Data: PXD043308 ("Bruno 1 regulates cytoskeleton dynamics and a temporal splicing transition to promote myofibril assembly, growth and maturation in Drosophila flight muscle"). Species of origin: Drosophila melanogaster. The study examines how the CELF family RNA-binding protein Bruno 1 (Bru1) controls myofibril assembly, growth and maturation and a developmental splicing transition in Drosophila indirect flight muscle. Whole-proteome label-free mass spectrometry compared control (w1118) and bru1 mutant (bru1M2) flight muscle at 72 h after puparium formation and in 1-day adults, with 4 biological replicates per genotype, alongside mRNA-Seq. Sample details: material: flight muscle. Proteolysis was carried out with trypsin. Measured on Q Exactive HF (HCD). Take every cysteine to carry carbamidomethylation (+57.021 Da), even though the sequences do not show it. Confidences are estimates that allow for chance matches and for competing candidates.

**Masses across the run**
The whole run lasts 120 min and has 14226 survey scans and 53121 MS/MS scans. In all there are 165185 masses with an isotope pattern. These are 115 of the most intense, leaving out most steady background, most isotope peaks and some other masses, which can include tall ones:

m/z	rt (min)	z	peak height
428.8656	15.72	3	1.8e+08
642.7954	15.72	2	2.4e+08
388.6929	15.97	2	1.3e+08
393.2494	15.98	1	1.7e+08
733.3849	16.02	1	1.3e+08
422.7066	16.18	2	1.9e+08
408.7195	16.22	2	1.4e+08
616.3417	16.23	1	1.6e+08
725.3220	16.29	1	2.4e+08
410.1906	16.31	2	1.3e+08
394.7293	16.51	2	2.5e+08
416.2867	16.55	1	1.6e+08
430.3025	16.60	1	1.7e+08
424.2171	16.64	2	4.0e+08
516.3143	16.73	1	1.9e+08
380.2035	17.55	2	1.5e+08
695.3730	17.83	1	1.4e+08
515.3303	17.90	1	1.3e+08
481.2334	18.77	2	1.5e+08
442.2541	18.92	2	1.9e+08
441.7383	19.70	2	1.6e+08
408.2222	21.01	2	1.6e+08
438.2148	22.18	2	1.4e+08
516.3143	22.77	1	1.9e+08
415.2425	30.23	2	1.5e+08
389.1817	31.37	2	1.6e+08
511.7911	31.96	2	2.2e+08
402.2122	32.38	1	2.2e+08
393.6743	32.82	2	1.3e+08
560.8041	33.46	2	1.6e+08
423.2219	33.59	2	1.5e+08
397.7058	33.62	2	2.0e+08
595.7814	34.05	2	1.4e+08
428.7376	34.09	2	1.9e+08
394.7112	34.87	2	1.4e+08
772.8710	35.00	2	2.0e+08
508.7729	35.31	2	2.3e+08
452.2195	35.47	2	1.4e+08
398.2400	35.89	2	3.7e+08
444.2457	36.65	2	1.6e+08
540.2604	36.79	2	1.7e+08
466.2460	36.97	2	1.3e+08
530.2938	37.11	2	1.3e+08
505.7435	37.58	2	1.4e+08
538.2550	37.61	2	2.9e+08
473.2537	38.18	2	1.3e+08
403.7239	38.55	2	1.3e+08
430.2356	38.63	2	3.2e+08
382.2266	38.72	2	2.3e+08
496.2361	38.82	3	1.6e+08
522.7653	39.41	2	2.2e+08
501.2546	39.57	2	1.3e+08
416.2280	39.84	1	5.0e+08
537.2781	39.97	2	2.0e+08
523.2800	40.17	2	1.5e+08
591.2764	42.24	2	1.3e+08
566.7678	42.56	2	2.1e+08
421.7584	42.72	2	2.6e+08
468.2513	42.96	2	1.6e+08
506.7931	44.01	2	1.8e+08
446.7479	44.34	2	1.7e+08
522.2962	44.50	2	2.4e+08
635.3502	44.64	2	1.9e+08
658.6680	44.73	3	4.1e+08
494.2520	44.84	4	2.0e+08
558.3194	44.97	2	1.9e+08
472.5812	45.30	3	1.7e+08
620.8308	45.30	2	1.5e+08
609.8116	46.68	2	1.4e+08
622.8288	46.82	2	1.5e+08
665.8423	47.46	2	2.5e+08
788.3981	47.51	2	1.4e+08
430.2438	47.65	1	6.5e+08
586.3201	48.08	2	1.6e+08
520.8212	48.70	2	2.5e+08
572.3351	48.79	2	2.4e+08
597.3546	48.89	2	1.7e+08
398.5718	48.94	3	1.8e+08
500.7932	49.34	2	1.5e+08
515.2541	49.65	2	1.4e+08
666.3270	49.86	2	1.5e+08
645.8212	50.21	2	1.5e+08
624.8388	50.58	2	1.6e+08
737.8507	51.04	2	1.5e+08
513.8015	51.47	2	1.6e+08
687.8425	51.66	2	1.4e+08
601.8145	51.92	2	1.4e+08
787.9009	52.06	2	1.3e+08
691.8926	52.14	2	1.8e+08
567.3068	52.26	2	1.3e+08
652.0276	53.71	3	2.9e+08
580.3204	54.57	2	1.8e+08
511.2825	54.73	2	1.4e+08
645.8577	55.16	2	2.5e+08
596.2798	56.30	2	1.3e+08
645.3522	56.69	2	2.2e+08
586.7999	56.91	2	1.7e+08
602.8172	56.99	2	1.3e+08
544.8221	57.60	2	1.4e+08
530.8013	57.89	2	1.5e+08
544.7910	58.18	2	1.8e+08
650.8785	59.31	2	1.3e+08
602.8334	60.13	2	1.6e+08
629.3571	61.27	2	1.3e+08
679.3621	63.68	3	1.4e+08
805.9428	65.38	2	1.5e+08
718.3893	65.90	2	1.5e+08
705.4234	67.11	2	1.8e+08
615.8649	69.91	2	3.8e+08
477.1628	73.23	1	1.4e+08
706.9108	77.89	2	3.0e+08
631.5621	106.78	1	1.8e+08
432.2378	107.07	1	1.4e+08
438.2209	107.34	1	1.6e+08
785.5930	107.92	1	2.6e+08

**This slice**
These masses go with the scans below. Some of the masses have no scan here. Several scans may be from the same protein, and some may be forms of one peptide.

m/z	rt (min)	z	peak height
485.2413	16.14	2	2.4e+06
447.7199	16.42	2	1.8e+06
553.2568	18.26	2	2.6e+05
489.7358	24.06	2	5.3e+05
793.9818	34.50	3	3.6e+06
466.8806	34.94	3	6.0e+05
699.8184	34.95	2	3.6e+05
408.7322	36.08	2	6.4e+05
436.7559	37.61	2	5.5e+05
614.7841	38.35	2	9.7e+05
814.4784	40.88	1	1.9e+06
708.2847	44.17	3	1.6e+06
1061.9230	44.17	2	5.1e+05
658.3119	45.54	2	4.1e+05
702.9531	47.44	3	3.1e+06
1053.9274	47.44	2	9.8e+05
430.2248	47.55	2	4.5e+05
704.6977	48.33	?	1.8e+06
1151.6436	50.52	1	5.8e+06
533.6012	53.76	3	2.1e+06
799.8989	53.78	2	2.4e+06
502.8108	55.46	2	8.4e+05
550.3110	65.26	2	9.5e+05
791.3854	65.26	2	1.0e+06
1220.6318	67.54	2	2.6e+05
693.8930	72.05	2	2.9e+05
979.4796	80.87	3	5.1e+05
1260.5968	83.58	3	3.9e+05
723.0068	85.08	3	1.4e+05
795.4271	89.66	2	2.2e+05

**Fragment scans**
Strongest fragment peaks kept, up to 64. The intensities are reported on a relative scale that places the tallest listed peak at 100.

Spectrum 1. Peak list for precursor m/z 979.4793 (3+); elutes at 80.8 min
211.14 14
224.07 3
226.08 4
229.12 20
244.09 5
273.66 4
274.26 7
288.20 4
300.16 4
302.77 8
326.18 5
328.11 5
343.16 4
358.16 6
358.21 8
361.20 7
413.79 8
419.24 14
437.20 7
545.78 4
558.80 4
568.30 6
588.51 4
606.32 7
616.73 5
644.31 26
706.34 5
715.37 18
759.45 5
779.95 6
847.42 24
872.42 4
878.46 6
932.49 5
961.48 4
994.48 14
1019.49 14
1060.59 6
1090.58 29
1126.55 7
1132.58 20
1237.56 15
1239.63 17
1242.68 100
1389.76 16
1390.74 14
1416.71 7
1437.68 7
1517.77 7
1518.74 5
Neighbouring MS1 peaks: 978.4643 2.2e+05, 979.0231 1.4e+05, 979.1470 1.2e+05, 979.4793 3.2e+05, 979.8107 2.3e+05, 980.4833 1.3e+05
What it could be:
  VELYEVQHQIMQSLNEFGNCANALK picked at isotope +1: 90%
Fragment assignments: 229.12 is b2, 715.37 is b6-18, 847.42 is y8, 994.48 is y9, 1126.55 is b9, 1237.56 is y11, 1239.63 is b10, 1437.68 is y13

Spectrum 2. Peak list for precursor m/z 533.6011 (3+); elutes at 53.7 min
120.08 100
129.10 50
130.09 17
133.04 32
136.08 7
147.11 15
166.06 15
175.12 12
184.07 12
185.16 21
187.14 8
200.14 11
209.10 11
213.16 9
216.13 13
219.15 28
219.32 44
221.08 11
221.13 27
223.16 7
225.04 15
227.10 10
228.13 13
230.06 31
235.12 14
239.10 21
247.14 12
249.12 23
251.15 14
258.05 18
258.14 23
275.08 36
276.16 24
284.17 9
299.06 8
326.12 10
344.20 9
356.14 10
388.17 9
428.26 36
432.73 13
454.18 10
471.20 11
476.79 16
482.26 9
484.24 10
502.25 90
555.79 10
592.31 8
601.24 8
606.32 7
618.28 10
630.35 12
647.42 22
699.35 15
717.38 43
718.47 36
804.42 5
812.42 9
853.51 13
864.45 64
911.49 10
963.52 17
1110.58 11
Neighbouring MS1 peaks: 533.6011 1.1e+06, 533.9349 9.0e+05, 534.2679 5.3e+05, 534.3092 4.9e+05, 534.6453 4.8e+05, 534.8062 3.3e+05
What it could be:
  CNLTFVFSKPEEK: 99%
Fragment assignments: 120.08 is F immonium, 129.10 is y1-18, 130.09 is y1-17, 133.04 is a1, 147.11 is y1, 200.14 is internal-NL-28, 216.13 is internal-SK, 219.15 is internal-FV-28, 221.13 is internal-TF-28, 227.10 is internal-PE, 228.13 is internal-NL, 247.14 is internal-FV, 249.12 is internal-TF, 258.05 is b2-17, 258.14 is y2-18, 275.08 is b2, 276.16 is y2, 356.14 is internal-PEE, 388.17 is b3, 432.73 is y7^2+, 471.20 is b4-18, 482.26 is y8^2+, 484.24 is y4-18, 502.25 is y4, 555.79 is y9^2+, 606.32 is y10^2+, 630.35 is y5, 717.38 is y6, 864.45 is y7, 963.52 is y8, 1110.58 is y9

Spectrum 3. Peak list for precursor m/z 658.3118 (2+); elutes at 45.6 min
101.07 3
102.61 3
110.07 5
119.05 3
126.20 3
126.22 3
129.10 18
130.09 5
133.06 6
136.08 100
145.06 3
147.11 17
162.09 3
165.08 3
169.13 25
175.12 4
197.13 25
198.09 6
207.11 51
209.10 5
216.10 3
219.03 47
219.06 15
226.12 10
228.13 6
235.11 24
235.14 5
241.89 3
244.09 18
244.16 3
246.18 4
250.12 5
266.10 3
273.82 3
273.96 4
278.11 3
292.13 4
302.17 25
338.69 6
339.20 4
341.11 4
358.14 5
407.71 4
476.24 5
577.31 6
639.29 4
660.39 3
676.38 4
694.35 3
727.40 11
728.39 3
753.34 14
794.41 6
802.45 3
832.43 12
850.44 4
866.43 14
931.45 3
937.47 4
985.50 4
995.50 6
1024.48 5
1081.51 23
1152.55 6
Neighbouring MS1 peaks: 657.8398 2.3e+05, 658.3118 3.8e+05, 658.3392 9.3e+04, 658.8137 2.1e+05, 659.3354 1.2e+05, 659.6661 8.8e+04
What it could be:
  YAGSALNYDDVK: 99%
Fragment assignments: 129.10 is y1-18, 130.09 is y1-17, 136.08 is Y immonium, 145.06 is internal-GS, 147.11 is y1, 198.09 is internal-AGS-18, 207.11 is a2, 216.10 is internal-AGS, 228.13 is internal-LN, 235.11 is b2, 246.18 is y2, 250.12 is internal-NY-28, 278.11 is internal-NY, 292.13 is b3, 476.24 is y4, 639.29 is y5, 753.34 is y6, 866.43 is y7, 937.47 is y8, 1024.48 is y9, 1081.51 is y10, 1152.55 is y11

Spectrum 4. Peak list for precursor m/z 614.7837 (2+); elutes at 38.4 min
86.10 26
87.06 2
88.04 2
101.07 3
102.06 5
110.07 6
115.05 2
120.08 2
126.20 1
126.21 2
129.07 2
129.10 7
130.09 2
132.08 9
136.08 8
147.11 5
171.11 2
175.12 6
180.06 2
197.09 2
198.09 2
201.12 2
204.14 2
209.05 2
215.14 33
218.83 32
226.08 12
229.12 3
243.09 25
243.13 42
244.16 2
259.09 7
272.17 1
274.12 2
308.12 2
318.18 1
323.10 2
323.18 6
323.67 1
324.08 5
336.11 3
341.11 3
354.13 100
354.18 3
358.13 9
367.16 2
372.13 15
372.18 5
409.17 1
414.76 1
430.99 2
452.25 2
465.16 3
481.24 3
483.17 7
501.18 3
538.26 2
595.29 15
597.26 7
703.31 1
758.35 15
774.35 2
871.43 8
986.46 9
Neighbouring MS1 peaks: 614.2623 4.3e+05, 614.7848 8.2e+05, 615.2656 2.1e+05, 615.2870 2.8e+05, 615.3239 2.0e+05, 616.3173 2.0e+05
What it could be:
  NQDLYGGGGGYK: 99%
Fragment assignments: 86.10 is L/I immonium, 87.06 is a1, 88.04 is D immonium, 101.07 is Q immonium, 129.10 is y1-18, 130.09 is y1-17, 136.08 is Y immonium, 147.11 is y1, 226.08 is b2-17, 341.11 is b3-17, 358.13 is b3, 481.24 is y5, 538.26 is y6, 595.29 is y7, 758.35 is y8, 871.43 is y9, 986.46 is y10

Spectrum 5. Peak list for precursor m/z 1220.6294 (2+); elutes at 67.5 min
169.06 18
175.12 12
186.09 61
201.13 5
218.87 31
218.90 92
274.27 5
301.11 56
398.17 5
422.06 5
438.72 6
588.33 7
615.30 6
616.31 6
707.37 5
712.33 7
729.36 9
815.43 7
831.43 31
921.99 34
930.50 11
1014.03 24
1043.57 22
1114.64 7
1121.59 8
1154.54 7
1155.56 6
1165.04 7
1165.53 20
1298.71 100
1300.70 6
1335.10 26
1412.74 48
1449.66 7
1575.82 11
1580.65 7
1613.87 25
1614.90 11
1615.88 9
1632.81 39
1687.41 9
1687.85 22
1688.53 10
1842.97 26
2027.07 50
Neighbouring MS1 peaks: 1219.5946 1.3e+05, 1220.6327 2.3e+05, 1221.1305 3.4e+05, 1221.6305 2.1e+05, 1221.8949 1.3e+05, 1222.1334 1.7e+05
What it could be:
  NADIPSPLGYNPSALVNQSEVVR: 99%
Fragment assignments: 169.06 is b2-17, 175.12 is y1, 186.09 is b2, 301.11 is b3, 831.43 is y7, 921.99 is y17^2+, 930.50 is y8, 1014.03 is y19^2+, 1043.57 is y9, 1114.64 is y10, 1298.71 is y12, 1412.74 is y13, 1575.82 is y14, 1632.81 is y15, 1842.97 is y17, 2027.07 is y19

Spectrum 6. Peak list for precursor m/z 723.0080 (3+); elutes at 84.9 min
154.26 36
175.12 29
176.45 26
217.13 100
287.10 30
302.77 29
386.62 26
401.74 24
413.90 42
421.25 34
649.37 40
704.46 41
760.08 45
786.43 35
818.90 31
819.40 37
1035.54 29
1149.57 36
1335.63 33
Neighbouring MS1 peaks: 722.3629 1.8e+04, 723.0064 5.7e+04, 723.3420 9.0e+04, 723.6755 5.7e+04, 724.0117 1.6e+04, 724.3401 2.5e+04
What it could be:
  DGNPFGPFWDTFHIDFVR: 90%
Fragment assignments: 175.12 is y1, 287.10 is b3, 421.25 is y3, 649.37 is y5, 786.43 is y6, 818.90 is y13^2+, 819.40 is y13^2+ iso1, 1149.57 is y9, 1335.63 is y10

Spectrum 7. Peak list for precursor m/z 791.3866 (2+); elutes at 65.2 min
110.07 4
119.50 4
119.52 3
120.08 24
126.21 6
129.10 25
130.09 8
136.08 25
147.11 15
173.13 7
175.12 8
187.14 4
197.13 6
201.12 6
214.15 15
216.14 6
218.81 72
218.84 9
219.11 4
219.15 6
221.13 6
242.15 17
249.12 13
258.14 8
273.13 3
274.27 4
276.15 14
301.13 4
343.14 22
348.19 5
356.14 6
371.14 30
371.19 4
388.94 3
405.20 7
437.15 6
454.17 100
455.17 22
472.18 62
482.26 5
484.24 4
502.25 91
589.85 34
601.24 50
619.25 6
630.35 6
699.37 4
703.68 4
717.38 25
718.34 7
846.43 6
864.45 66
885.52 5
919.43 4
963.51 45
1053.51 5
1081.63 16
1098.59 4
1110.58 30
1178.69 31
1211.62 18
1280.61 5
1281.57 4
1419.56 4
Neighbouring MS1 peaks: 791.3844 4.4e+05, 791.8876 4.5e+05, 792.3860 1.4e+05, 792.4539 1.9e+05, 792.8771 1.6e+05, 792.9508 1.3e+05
Relative to scan 2, this peptide measures about 17.02 Da lighter. Shared peaks include scan 2's y2, y4, y5, y6, y7, y8, y8^2+ and y9. Moved by the same mass: scan 2's b3 to 371.14.
What it could be:
  CN(-17.03)LTFVFSKPEEK: 75%
Fragment assignments: 120.08 is F immonium, 129.10 is y1-18, 130.09 is y1-17, 147.11 is y1, 221.13 is internal-TF-28, 249.12 is internal-TF, 258.14 is y2-18, 276.15 is y2, 343.14 is a3, 348.19 is internal-TFV, 356.14 is internal-PEE, 371.14 is b3, 405.20 is y3, 454.17 is b4-18, 472.18 is b4, 482.26 is y8^2+, 484.24 is y4-18, 502.25 is y4, 601.24 is b5-18, 619.25 is b5, 630.35 is y5, 699.37 is y6-18, 717.38 is y6, 846.43 is y7-18, 864.45 is y7, 963.51 is y8, 1110.58 is y9, 1211.62 is y10

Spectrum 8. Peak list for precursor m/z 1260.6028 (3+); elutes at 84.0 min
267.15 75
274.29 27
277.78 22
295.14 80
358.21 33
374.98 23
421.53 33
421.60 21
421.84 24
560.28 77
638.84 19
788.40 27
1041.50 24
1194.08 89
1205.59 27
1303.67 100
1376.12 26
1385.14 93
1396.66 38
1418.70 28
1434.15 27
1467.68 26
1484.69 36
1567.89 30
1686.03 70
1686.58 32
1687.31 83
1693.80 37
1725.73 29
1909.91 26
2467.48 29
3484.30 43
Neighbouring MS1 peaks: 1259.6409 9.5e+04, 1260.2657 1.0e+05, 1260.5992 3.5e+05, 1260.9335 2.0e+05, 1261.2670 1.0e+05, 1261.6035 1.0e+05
What it could be: none found

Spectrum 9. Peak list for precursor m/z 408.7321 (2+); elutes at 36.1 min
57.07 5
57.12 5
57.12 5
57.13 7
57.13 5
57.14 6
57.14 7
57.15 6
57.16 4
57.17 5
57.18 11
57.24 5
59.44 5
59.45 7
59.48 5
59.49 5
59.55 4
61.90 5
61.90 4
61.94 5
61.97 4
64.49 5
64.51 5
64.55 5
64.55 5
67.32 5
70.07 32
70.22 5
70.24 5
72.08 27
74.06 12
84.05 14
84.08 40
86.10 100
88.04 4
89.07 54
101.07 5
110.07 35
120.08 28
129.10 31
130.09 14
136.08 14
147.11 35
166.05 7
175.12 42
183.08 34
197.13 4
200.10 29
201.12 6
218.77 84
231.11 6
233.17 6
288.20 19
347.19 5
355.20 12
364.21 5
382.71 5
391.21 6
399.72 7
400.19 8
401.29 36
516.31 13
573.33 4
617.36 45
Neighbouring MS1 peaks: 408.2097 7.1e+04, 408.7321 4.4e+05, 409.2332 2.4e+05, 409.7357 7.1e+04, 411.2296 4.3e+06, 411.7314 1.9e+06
What it could be:
  AQTDLLR: 99%
Fragment assignments: 74.06 is T immonium, 84.05 is Q-17 immonium, 86.10 is L/I immonium, 88.04 is D immonium, 101.07 is Q immonium, 175.12 is y1, 183.08 is b2-17, 200.10 is b2, 288.20 is y2, 364.21 is y6-18^2+, 399.72 is precursor-18^2+, 401.29 is y3, 516.31 is y4, 617.36 is y5

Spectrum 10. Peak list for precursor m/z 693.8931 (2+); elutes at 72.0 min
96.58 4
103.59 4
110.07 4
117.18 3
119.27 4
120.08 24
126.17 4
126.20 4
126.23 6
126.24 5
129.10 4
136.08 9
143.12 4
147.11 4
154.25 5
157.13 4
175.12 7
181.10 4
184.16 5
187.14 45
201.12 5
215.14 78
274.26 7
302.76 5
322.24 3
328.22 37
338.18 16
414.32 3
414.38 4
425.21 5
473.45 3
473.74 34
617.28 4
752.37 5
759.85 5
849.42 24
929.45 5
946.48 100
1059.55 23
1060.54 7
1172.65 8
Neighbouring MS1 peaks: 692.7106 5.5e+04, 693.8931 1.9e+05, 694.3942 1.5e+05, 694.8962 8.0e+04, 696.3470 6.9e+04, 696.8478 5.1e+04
What it could be:
  TLILPPWVEYR: 99%
Fragment assignments: 136.08 is Y immonium, 175.12 is y1, 187.14 is a2, 215.14 is b2, 328.22 is b3, 338.18 is y2, 425.21 is y6^2+, 473.74 is y7^2+, 752.37 is y5, 849.42 is y6, 929.45 is y7-17, 946.48 is y7, 1059.55 is y8, 1172.65 is y9

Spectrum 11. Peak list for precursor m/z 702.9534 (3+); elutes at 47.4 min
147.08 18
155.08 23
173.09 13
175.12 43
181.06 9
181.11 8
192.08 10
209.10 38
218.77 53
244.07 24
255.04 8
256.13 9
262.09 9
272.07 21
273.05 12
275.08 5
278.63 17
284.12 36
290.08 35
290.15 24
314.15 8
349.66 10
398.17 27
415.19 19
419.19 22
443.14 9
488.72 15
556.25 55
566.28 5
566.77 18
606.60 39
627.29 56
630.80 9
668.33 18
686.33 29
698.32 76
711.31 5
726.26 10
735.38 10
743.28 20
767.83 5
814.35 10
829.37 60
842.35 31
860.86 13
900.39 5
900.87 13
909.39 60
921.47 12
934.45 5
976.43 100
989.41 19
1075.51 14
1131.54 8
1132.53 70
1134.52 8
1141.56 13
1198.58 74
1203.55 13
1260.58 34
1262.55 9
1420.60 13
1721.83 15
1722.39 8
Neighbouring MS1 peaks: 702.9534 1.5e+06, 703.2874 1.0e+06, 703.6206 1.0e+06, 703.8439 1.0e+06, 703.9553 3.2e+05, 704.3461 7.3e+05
What it could be:
  ECPGENCGAGVFMAAHEDR: 99%
Fragment assignments: 155.08 is internal-PG, 175.12 is y1, 181.11 is internal-AH-28, 209.10 is internal-AH, 262.09 is a2, 272.07 is b2-18, 275.08 is internal-NC, 278.63 is y4^2+, 284.12 is internal-PGE, 290.08 is b2, 290.15 is y2, 314.15 is y5^2+, 349.66 is y6^2+, 398.17 is internal-PGEN, 415.19 is y7^2+, 419.19 is y3, 488.72 is y8^2+, 556.25 is y4, 566.77 is y10^2+, 606.60 is y17^3+, 627.29 is y5, 630.80 is y12^2+, 698.32 is y6, 767.83 is y14^2+, 829.37 is y7, 860.86 is y16^2+, 900.39 is y17-18^2+, 900.87 is y17-17^2+, 909.39 is y17^2+, 976.43 is y8, 989.41 is y18^2+, 1075.51 is y9, 1132.53 is y10, 1203.55 is y11, 1260.58 is y12, 1420.60 is y13

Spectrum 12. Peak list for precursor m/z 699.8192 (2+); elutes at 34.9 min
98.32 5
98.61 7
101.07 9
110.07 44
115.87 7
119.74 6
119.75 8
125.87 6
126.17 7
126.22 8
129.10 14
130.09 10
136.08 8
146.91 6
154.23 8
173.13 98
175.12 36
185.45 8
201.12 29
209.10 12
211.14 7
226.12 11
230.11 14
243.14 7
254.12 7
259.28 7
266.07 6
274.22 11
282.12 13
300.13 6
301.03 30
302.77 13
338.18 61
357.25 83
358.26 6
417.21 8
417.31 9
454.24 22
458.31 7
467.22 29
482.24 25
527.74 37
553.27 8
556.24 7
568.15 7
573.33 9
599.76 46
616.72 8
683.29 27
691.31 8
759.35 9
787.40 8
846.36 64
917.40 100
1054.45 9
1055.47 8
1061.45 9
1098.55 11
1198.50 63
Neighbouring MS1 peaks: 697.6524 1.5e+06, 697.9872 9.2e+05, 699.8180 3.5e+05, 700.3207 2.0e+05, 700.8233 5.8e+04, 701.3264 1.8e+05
What it could be:
  TVSGHAYTDEYR: 99%
Fragment assignments: 110.07 is H immonium, 136.08 is Y immonium, 173.13 is a2, 175.12 is y1, 201.12 is b2, 209.10 is internal-HA, 282.12 is internal-SGH, 338.18 is y2, 454.24 is a5, 467.22 is y3, 482.24 is b5, 527.74 is y8^2+, 553.27 is b6, 556.24 is y9^2+, 599.76 is y10^2+, 683.29 is y5, 691.31 is precursor-17^2+, 846.36 is y6, 917.40 is y7, 1054.45 is y8, 1061.45 is b10, 1198.50 is y10

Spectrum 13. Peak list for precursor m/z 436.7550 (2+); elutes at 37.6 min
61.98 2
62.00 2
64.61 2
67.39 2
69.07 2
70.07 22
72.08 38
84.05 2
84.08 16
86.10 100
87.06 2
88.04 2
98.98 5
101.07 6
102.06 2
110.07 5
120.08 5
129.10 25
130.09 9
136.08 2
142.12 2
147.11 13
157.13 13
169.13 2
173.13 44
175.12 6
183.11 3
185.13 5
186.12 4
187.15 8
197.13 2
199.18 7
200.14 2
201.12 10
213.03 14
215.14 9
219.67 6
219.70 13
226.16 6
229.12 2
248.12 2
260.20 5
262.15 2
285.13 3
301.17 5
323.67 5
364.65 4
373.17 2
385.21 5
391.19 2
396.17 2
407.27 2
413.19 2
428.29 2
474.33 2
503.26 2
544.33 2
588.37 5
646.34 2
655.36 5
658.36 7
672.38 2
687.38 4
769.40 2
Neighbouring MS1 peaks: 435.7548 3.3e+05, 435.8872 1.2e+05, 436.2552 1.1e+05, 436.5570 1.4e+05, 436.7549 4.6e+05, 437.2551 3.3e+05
What it could be:
  SIQHFLK: 99%
Fragment assignments: 84.05 is Q-17 immonium, 84.08 is K-17 immonium, 86.10 is L/I immonium, 101.07 is Q immonium, 110.07 is H immonium, 120.08 is F immonium, 129.10 is y1-18, 130.09 is y1-17, 147.11 is y1, 173.13 is a2, 183.11 is b2-18, 201.12 is b2, 260.20 is y2, 285.13 is internal-HF, 407.27 is y3, 413.19 is internal-QHF, 544.33 is y4, 655.36 is y5-17, 672.38 is y5

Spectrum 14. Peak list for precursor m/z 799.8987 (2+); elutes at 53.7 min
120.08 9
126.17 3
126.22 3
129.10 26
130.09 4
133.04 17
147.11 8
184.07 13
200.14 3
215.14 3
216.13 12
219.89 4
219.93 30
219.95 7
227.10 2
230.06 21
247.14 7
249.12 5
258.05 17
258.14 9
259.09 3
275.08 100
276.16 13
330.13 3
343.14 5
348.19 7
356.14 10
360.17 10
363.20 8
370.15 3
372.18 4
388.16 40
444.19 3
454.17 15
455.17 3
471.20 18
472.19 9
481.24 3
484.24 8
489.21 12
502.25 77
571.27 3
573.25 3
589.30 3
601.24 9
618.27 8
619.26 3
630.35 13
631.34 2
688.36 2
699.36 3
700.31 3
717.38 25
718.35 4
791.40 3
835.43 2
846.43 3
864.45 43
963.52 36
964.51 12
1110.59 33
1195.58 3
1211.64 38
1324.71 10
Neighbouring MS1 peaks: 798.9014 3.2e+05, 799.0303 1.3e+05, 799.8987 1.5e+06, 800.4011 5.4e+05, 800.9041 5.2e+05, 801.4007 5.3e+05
Same neutral mass as scan 2, at another charge and at about the same time. Shared peaks include scan 2's y1, y2, y4, y5, y6, y7, y8 and y9.
What it could be:
  CNLTFVFSKPEEK: 99%
Fragment assignments: 120.08 is F immonium, 129.10 is y1-18, 130.09 is y1-17, 133.04 is a1, 147.11 is y1, 215.14 is internal-LT, 216.13 is internal-SK, 227.10 is internal-PE, 247.14 is internal-FV, 249.12 is internal-TF, 258.05 is b2-17, 258.14 is y2-18, 259.09 is internal-EE, 275.08 is b2, 276.16 is y2, 348.19 is internal-TFV, 356.14 is internal-PEE, 360.17 is a3, 363.20 is internal-FSK, 370.15 is b3-18, 388.16 is b3, 471.20 is b4-18, 472.19 is b4-17, 481.24 is internal-FVFS, 484.24 is y4-18, 489.21 is b4, 502.25 is y4, 618.27 is b5-18, 630.35 is y5, 717.38 is y6, 846.43 is y7-18, 864.45 is y7, 963.52 is y8, 1110.59 is y9, 1211.64 is y10, 1324.71 is y11

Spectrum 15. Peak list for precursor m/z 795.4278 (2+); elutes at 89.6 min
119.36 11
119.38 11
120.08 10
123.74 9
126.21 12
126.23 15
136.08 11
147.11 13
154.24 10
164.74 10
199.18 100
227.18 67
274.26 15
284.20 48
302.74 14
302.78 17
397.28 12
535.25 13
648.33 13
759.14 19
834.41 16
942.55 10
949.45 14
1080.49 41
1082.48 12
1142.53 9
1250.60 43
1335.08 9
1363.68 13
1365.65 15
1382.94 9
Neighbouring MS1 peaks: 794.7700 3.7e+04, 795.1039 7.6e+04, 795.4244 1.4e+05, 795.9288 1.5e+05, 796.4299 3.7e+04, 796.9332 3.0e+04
What it could be:
  LLLGIMDWLEQMK: 99%
Fragment assignments: 147.11 is y1, 199.18 is a2, 227.18 is b2, 284.20 is internal-LLG, 397.28 is b4, 535.25 is y4, 648.33 is y5, 834.41 is y6, 949.45 is y7, 1080.49 is y8, 1250.60 is y10, 1363.68 is y11

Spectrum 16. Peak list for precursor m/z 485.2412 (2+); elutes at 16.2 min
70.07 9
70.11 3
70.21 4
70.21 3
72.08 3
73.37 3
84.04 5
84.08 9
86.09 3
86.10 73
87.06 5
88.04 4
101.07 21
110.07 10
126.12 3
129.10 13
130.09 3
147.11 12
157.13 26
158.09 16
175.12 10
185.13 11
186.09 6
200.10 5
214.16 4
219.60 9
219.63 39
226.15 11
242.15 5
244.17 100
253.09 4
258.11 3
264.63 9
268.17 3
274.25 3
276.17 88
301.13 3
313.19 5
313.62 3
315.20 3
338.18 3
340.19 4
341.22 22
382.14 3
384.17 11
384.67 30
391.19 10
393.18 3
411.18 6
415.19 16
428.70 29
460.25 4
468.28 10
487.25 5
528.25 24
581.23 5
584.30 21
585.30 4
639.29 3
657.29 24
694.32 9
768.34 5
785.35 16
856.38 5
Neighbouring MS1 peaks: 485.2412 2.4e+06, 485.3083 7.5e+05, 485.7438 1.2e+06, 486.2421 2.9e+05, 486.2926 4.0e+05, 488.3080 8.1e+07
What it could be:
  LAQEHDTR: 99%
Fragment assignments: 84.04 is E-18 immonium, 86.10 is L/I immonium, 88.04 is D immonium, 101.07 is Q immonium, 110.07 is H immonium, 157.13 is a2, 158.09 is y1-17, 175.12 is y1, 185.13 is b2, 200.10 is internal-AQ, 253.09 is internal-HD, 258.11 is internal-QE, 264.63 is y4^2+, 276.17 is y2, 313.19 is b3, 382.14 is internal-EHD, 384.17 is y6-18^2+, 384.67 is y6-17^2+, 391.19 is y3, 393.18 is y6^2+, 428.70 is y7^2+, 528.25 is y4, 639.29 is y5-18, 657.29 is y5, 694.32 is b6, 785.35 is y6, 856.38 is y7

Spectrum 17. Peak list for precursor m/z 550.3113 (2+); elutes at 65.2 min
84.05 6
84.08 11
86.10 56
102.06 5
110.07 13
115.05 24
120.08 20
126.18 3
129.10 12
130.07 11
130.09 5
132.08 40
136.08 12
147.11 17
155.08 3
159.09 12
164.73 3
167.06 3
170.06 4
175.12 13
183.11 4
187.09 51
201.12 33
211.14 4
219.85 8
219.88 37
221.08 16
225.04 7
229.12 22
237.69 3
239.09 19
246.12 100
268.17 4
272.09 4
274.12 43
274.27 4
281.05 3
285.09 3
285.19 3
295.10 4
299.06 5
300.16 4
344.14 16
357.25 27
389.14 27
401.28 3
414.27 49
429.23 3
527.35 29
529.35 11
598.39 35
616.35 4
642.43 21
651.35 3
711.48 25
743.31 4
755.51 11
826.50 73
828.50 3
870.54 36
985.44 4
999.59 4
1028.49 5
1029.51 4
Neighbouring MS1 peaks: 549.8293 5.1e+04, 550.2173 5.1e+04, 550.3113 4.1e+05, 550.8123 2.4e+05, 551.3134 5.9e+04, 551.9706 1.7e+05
What it could be:
  SWDLALGPLK: 99%
Fragment assignments: 84.08 is K-17 immonium, 86.10 is L/I immonium, 129.10 is y1-18, 130.09 is y1-17, 147.11 is y1, 155.08 is internal-GP, 159.09 is W immonium, 201.12 is internal-DL-28, 211.14 is internal-PL, 229.12 is internal-DL, 246.12 is a2, 268.17 is internal-LGP, 274.12 is b2, 300.16 is internal-DLA, 357.25 is y3, 389.14 is b3, 414.27 is y4, 527.35 is y5, 598.39 is y6, 711.48 is y7, 826.50 is y8

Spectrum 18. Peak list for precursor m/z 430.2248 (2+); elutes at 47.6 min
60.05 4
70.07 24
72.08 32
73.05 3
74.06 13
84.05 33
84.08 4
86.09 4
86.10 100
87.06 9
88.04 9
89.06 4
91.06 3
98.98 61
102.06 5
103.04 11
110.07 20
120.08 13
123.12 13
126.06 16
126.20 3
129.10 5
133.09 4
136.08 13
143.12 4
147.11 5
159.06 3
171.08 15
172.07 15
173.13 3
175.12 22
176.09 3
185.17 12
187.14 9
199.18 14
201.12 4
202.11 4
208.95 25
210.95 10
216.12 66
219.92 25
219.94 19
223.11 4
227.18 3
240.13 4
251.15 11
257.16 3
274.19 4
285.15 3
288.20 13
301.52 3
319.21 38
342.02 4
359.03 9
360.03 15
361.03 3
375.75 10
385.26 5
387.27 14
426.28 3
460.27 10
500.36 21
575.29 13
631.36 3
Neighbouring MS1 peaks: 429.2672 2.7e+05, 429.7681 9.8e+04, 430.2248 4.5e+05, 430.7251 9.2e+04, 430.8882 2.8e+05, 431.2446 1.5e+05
What it could be:
  NGIDWVR: 95%
Fragment assignments: 72.08 is V immonium, 86.10 is L/I immonium, 87.06 is a1, 88.04 is D immonium, 172.07 is b2, 175.12 is y1, 257.16 is a3, 274.19 is y2, 285.15 is b3, 460.27 is y3, 575.29 is y4

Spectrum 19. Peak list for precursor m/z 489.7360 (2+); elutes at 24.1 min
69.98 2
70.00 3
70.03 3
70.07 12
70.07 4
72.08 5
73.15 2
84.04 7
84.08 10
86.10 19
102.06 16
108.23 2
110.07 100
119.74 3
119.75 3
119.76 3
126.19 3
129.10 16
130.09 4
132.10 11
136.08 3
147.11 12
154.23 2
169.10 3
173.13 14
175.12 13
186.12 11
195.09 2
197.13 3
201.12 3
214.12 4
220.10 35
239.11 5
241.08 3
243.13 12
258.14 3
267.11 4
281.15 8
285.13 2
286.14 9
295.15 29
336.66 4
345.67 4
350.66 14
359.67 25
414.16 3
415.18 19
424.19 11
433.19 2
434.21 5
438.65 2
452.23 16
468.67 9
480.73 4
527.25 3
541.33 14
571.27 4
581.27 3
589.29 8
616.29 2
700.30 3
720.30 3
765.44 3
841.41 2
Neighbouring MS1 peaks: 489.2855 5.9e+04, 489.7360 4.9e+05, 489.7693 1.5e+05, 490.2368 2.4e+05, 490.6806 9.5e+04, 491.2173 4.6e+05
What it could be:
  HTNVHEEL: 98%
Fragment assignments: 72.08 is V immonium, 84.04 is E-18 immonium, 86.10 is L/I immonium, 102.06 is E immonium, 110.07 is H immonium, 132.10 is y1, 186.12 is internal-NV-28, 214.12 is internal-NV, 239.11 is b2, 243.13 is y2-18, 267.11 is internal-HE, 286.14 is b5-18^2+, 295.15 is b5^2+, 350.66 is b6-18^2+, 359.67 is b6^2+, 415.18 is b7-18^2+, 424.19 is b7^2+, 434.21 is b4-18, 452.23 is b4, 480.73 is precursor-18^2+, 527.25 is y4, 571.27 is b5-18, 589.29 is b5, 841.41 is y7

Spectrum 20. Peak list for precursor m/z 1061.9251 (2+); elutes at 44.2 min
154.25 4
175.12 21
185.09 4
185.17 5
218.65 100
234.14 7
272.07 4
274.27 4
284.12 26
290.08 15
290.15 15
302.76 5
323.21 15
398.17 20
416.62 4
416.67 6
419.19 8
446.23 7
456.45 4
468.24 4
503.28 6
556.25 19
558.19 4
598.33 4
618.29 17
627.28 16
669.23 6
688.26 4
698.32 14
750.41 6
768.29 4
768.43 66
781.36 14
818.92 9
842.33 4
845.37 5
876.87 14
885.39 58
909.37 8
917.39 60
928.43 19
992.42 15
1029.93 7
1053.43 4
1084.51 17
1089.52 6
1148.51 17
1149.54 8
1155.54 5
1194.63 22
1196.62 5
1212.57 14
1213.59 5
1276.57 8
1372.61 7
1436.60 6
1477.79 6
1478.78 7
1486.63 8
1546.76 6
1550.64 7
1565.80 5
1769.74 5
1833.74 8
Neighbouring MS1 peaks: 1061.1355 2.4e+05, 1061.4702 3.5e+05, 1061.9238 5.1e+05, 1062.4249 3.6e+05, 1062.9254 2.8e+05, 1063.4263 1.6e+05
Relative to scan 11, this peptide measures about 16.00 Da heavier. Shared peaks include that scan's b2, y1, y2, y3, y4, y5 and y6. Shifted by that mass: scan 11's y7 to 845.37, y8 to 992.42, y10 to 1148.51, y12 to 1276.57, y13 to 1436.60.
What it could be:
  ECPGENCGAGVFM(+15.99)AAHEDR: 99%
Fragment assignments: 175.12 is y1, 272.07 is b2-18, 284.12 is internal-PGE, 290.08 is b2, 290.15 is y2, 398.17 is internal-PGEN, 419.19 is y3, 556.25 is y4, 558.19 is internal-PGENC, 627.28 is y5, 669.23 is b6-18, 698.32 is y6, 781.36 is y7-64, 845.37 is y7, 885.39 is y17-64^2+, 917.39 is y17^2+, 992.42 is y8, 1084.51 is y10-64, 1148.51 is y10, 1155.54 is y11-64, 1212.57 is y12-64, 1276.57 is y12, 1436.60 is y13, 1550.64 is y14, 1833.74 is y17

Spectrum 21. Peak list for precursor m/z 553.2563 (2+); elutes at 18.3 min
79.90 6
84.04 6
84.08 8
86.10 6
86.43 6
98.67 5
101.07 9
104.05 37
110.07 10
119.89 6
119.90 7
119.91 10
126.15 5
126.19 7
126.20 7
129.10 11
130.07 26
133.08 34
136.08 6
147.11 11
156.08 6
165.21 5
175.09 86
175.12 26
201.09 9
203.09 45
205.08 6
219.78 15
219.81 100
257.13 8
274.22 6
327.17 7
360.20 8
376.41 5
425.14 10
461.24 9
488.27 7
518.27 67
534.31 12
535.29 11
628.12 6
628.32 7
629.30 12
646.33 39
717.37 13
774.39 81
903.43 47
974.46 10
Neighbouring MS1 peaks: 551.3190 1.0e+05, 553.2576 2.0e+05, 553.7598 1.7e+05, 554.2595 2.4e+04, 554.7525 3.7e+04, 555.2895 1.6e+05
What it could be:
  MAEGAQGTGQR: 99%
Fragment assignments: 84.04 is E-18 immonium, 101.07 is Q immonium, 104.05 is M immonium, 175.09 is a2, 175.12 is y1, 201.09 is internal-AE, 203.09 is b2, 257.13 is internal-GAQ, 360.20 is y3, 461.24 is y4, 518.27 is y5, 628.32 is y6-18, 629.30 is y6-17, 646.33 is y6, 717.37 is y7, 774.39 is y8, 903.43 is y9, 974.46 is y10

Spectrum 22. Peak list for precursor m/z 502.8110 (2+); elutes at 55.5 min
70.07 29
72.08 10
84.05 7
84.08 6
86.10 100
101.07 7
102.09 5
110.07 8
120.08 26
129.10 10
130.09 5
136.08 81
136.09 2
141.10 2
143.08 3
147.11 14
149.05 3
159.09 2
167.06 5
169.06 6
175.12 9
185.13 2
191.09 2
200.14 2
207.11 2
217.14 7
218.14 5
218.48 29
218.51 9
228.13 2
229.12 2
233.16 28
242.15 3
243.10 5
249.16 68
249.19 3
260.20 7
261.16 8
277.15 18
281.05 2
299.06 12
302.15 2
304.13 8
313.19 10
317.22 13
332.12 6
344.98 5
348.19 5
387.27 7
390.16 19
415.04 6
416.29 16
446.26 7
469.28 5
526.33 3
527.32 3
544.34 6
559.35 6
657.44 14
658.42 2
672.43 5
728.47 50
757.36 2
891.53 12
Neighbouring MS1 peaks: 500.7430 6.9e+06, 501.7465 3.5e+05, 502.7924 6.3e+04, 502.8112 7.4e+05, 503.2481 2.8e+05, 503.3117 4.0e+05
What it could be:
  LYALQVGLK: 99%
Fragment assignments: 72.08 is V immonium, 84.05 is Q-17 immonium, 84.08 is K-17 immonium, 86.10 is L/I immonium, 101.07 is Q immonium, 129.10 is y1-18, 130.09 is y1-17, 136.08 is Y immonium, 147.11 is y1, 185.13 is internal-AL, 200.14 is internal-QV-28, 228.13 is internal-QV, 242.15 is internal-LQ, 249.16 is a2, 260.20 is y2, 277.15 is b2, 313.19 is internal-ALQ, 317.22 is y3, 348.19 is b3, 416.29 is y4, 446.26 is y8^2+, 527.32 is y5-17, 544.34 is y5, 657.44 is y6, 728.47 is y7, 891.53 is y8

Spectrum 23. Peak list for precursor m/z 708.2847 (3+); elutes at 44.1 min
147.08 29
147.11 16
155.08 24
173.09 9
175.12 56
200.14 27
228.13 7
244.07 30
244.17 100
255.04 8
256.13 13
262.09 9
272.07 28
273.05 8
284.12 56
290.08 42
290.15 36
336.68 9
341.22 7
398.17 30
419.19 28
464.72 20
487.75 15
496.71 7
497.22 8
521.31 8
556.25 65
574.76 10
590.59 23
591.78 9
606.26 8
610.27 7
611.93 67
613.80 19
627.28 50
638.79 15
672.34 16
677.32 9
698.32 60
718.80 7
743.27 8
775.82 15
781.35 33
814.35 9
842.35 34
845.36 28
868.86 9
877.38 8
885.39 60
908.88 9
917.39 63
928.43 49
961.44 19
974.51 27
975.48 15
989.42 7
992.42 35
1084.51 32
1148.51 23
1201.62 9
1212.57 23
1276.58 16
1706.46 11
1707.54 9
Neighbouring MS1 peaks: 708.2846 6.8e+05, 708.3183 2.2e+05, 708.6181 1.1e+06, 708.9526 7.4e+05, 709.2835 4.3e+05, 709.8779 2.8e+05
Same neutral mass as scan 20, at another charge and at about the same time. Recurring here: that scan's y4, y5, y6, y7, y8, y10, y12 and y17^2+.
What it could be:
  ECPGENCGAGVFM(+15.99)AAHEDR: 99%
Fragment assignments: 155.08 is internal-PG, 175.12 is y1, 228.13 is internal-AGV, 262.09 is a2, 272.07 is b2-18, 284.12 is internal-PGE, 290.08 is b2, 290.15 is y2, 398.17 is internal-PGEN, 419.19 is y3, 464.72 is y8-64^2+, 496.71 is y8^2+, 497.22 is y8^2+ iso1, 556.25 is y4, 574.76 is y10^2+, 610.27 is y11^2+, 611.93 is y17^3+, 627.28 is y5, 638.79 is y12^2+, 698.32 is y6, 718.80 is y13^2+, 775.82 is y14^2+, 781.35 is y7-64, 845.36 is y7, 868.86 is y16^2+, 885.39 is y17-64^2+, 908.88 is y17-17^2+, 917.39 is y17^2+, 928.43 is y8-64, 992.42 is y8, 1084.51 is y10-64, 1148.51 is y10, 1212.57 is y12-64, 1276.58 is y12

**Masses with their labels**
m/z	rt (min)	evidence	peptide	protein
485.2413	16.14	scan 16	LAQEHDTR	Vta1
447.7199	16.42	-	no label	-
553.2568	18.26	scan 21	MAEGAQGTGQR	EMC4
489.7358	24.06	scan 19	HTNVHEEL	O-fut1
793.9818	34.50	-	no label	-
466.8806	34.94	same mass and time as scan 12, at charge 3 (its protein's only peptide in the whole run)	TVSGHAYTDEYR	GstZ1 (rests on one peptide)
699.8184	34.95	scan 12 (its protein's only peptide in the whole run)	TVSGHAYTDEYR	GstZ1 (rests on one peptide)
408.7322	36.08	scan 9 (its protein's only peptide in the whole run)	AQTDLLR	Stat92E (rests on one peptide)
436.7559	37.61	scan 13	SIQHFLK	Vta1
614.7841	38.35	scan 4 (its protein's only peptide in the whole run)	NQDLYGGGGGYK	Srg1 (rests on one peptide)
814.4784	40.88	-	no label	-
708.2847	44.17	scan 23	ECPGENCGAGVFM(+15.99)AAHEDR	RpS27A
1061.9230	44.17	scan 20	ECPGENCGAGVFM(+15.99)AAHEDR	RpS27A
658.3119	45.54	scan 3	YAGSALNYDDVK	Vta1
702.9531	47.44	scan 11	ECPGENCGAGVFMAAHEDR	RpS27A
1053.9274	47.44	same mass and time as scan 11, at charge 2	ECPGENCGAGVFMAAHEDR	RpS27A
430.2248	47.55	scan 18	NGIDWVR	O-fut1
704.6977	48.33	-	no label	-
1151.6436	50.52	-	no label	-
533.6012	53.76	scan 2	CNLTFVFSKPEEK	RpS27A
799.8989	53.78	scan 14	CNLTFVFSKPEEK	RpS27A
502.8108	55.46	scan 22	LYALQVGLK	Vta1
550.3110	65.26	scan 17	SWDLALGPLK	EMC4
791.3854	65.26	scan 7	CN(-17.03)LTFVFSKPEEK (uncertain)	RpS27A, if the peptide is right
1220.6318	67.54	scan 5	NADIPSPLGYNPSALVNQSEVVR	EMC4
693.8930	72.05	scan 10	TLILPPWVEYR	O-fut1
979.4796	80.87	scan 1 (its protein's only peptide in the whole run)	VELYEVQHQIMQSLNEFGNCANALK picked at isotope +1	Stat92E (rests on one peptide)
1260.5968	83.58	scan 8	no label	-
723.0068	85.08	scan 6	DGNPFGPFWDTFHIDFVR	O-fut1
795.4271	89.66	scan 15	LLLGIMDWLEQMK	Vta1

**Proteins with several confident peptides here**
- Scans 1 and 9: 2 peptides of Signal transducer and transcription activator (Stat92E, Q24151). These scans cover residues 188-212 and 608-614 of its 761 residues.
- Scans 2, 11, 14, 20 and 23: 2 peptides of Ubiquitin-ribosomal protein eS31 fusion protein (RpS27A, P15357). These scans cover residues 120-138 and 144-156 of its 156 residues. Scan 7 may belong here too.
- Scans 3, 13, 15, 16 and 22: 5 peptides of Vacuolar protein sorting-associated protein VTA1 homolog (Vta1, Q9W0B3). These scans cover residues 12-26, 36-44, 55-67 and 287-298 of its 316 residues.
- Scans 5, 17 and 21: 3 peptides of ER membrane protein complex subunit 4 (EMC4, Q9VNQ3). These scans cover residues 21-43, 52-61 and 105-115 of its 166 residues.
- Scans 6, 10, 18 and 19: 4 peptides of GDP-fucose protein O-fucosyltransferase 1 (O-fut1, Q9V6X7). These scans cover residues 62-72, 145-162, 246-252 and 395-402 of its 402 residues.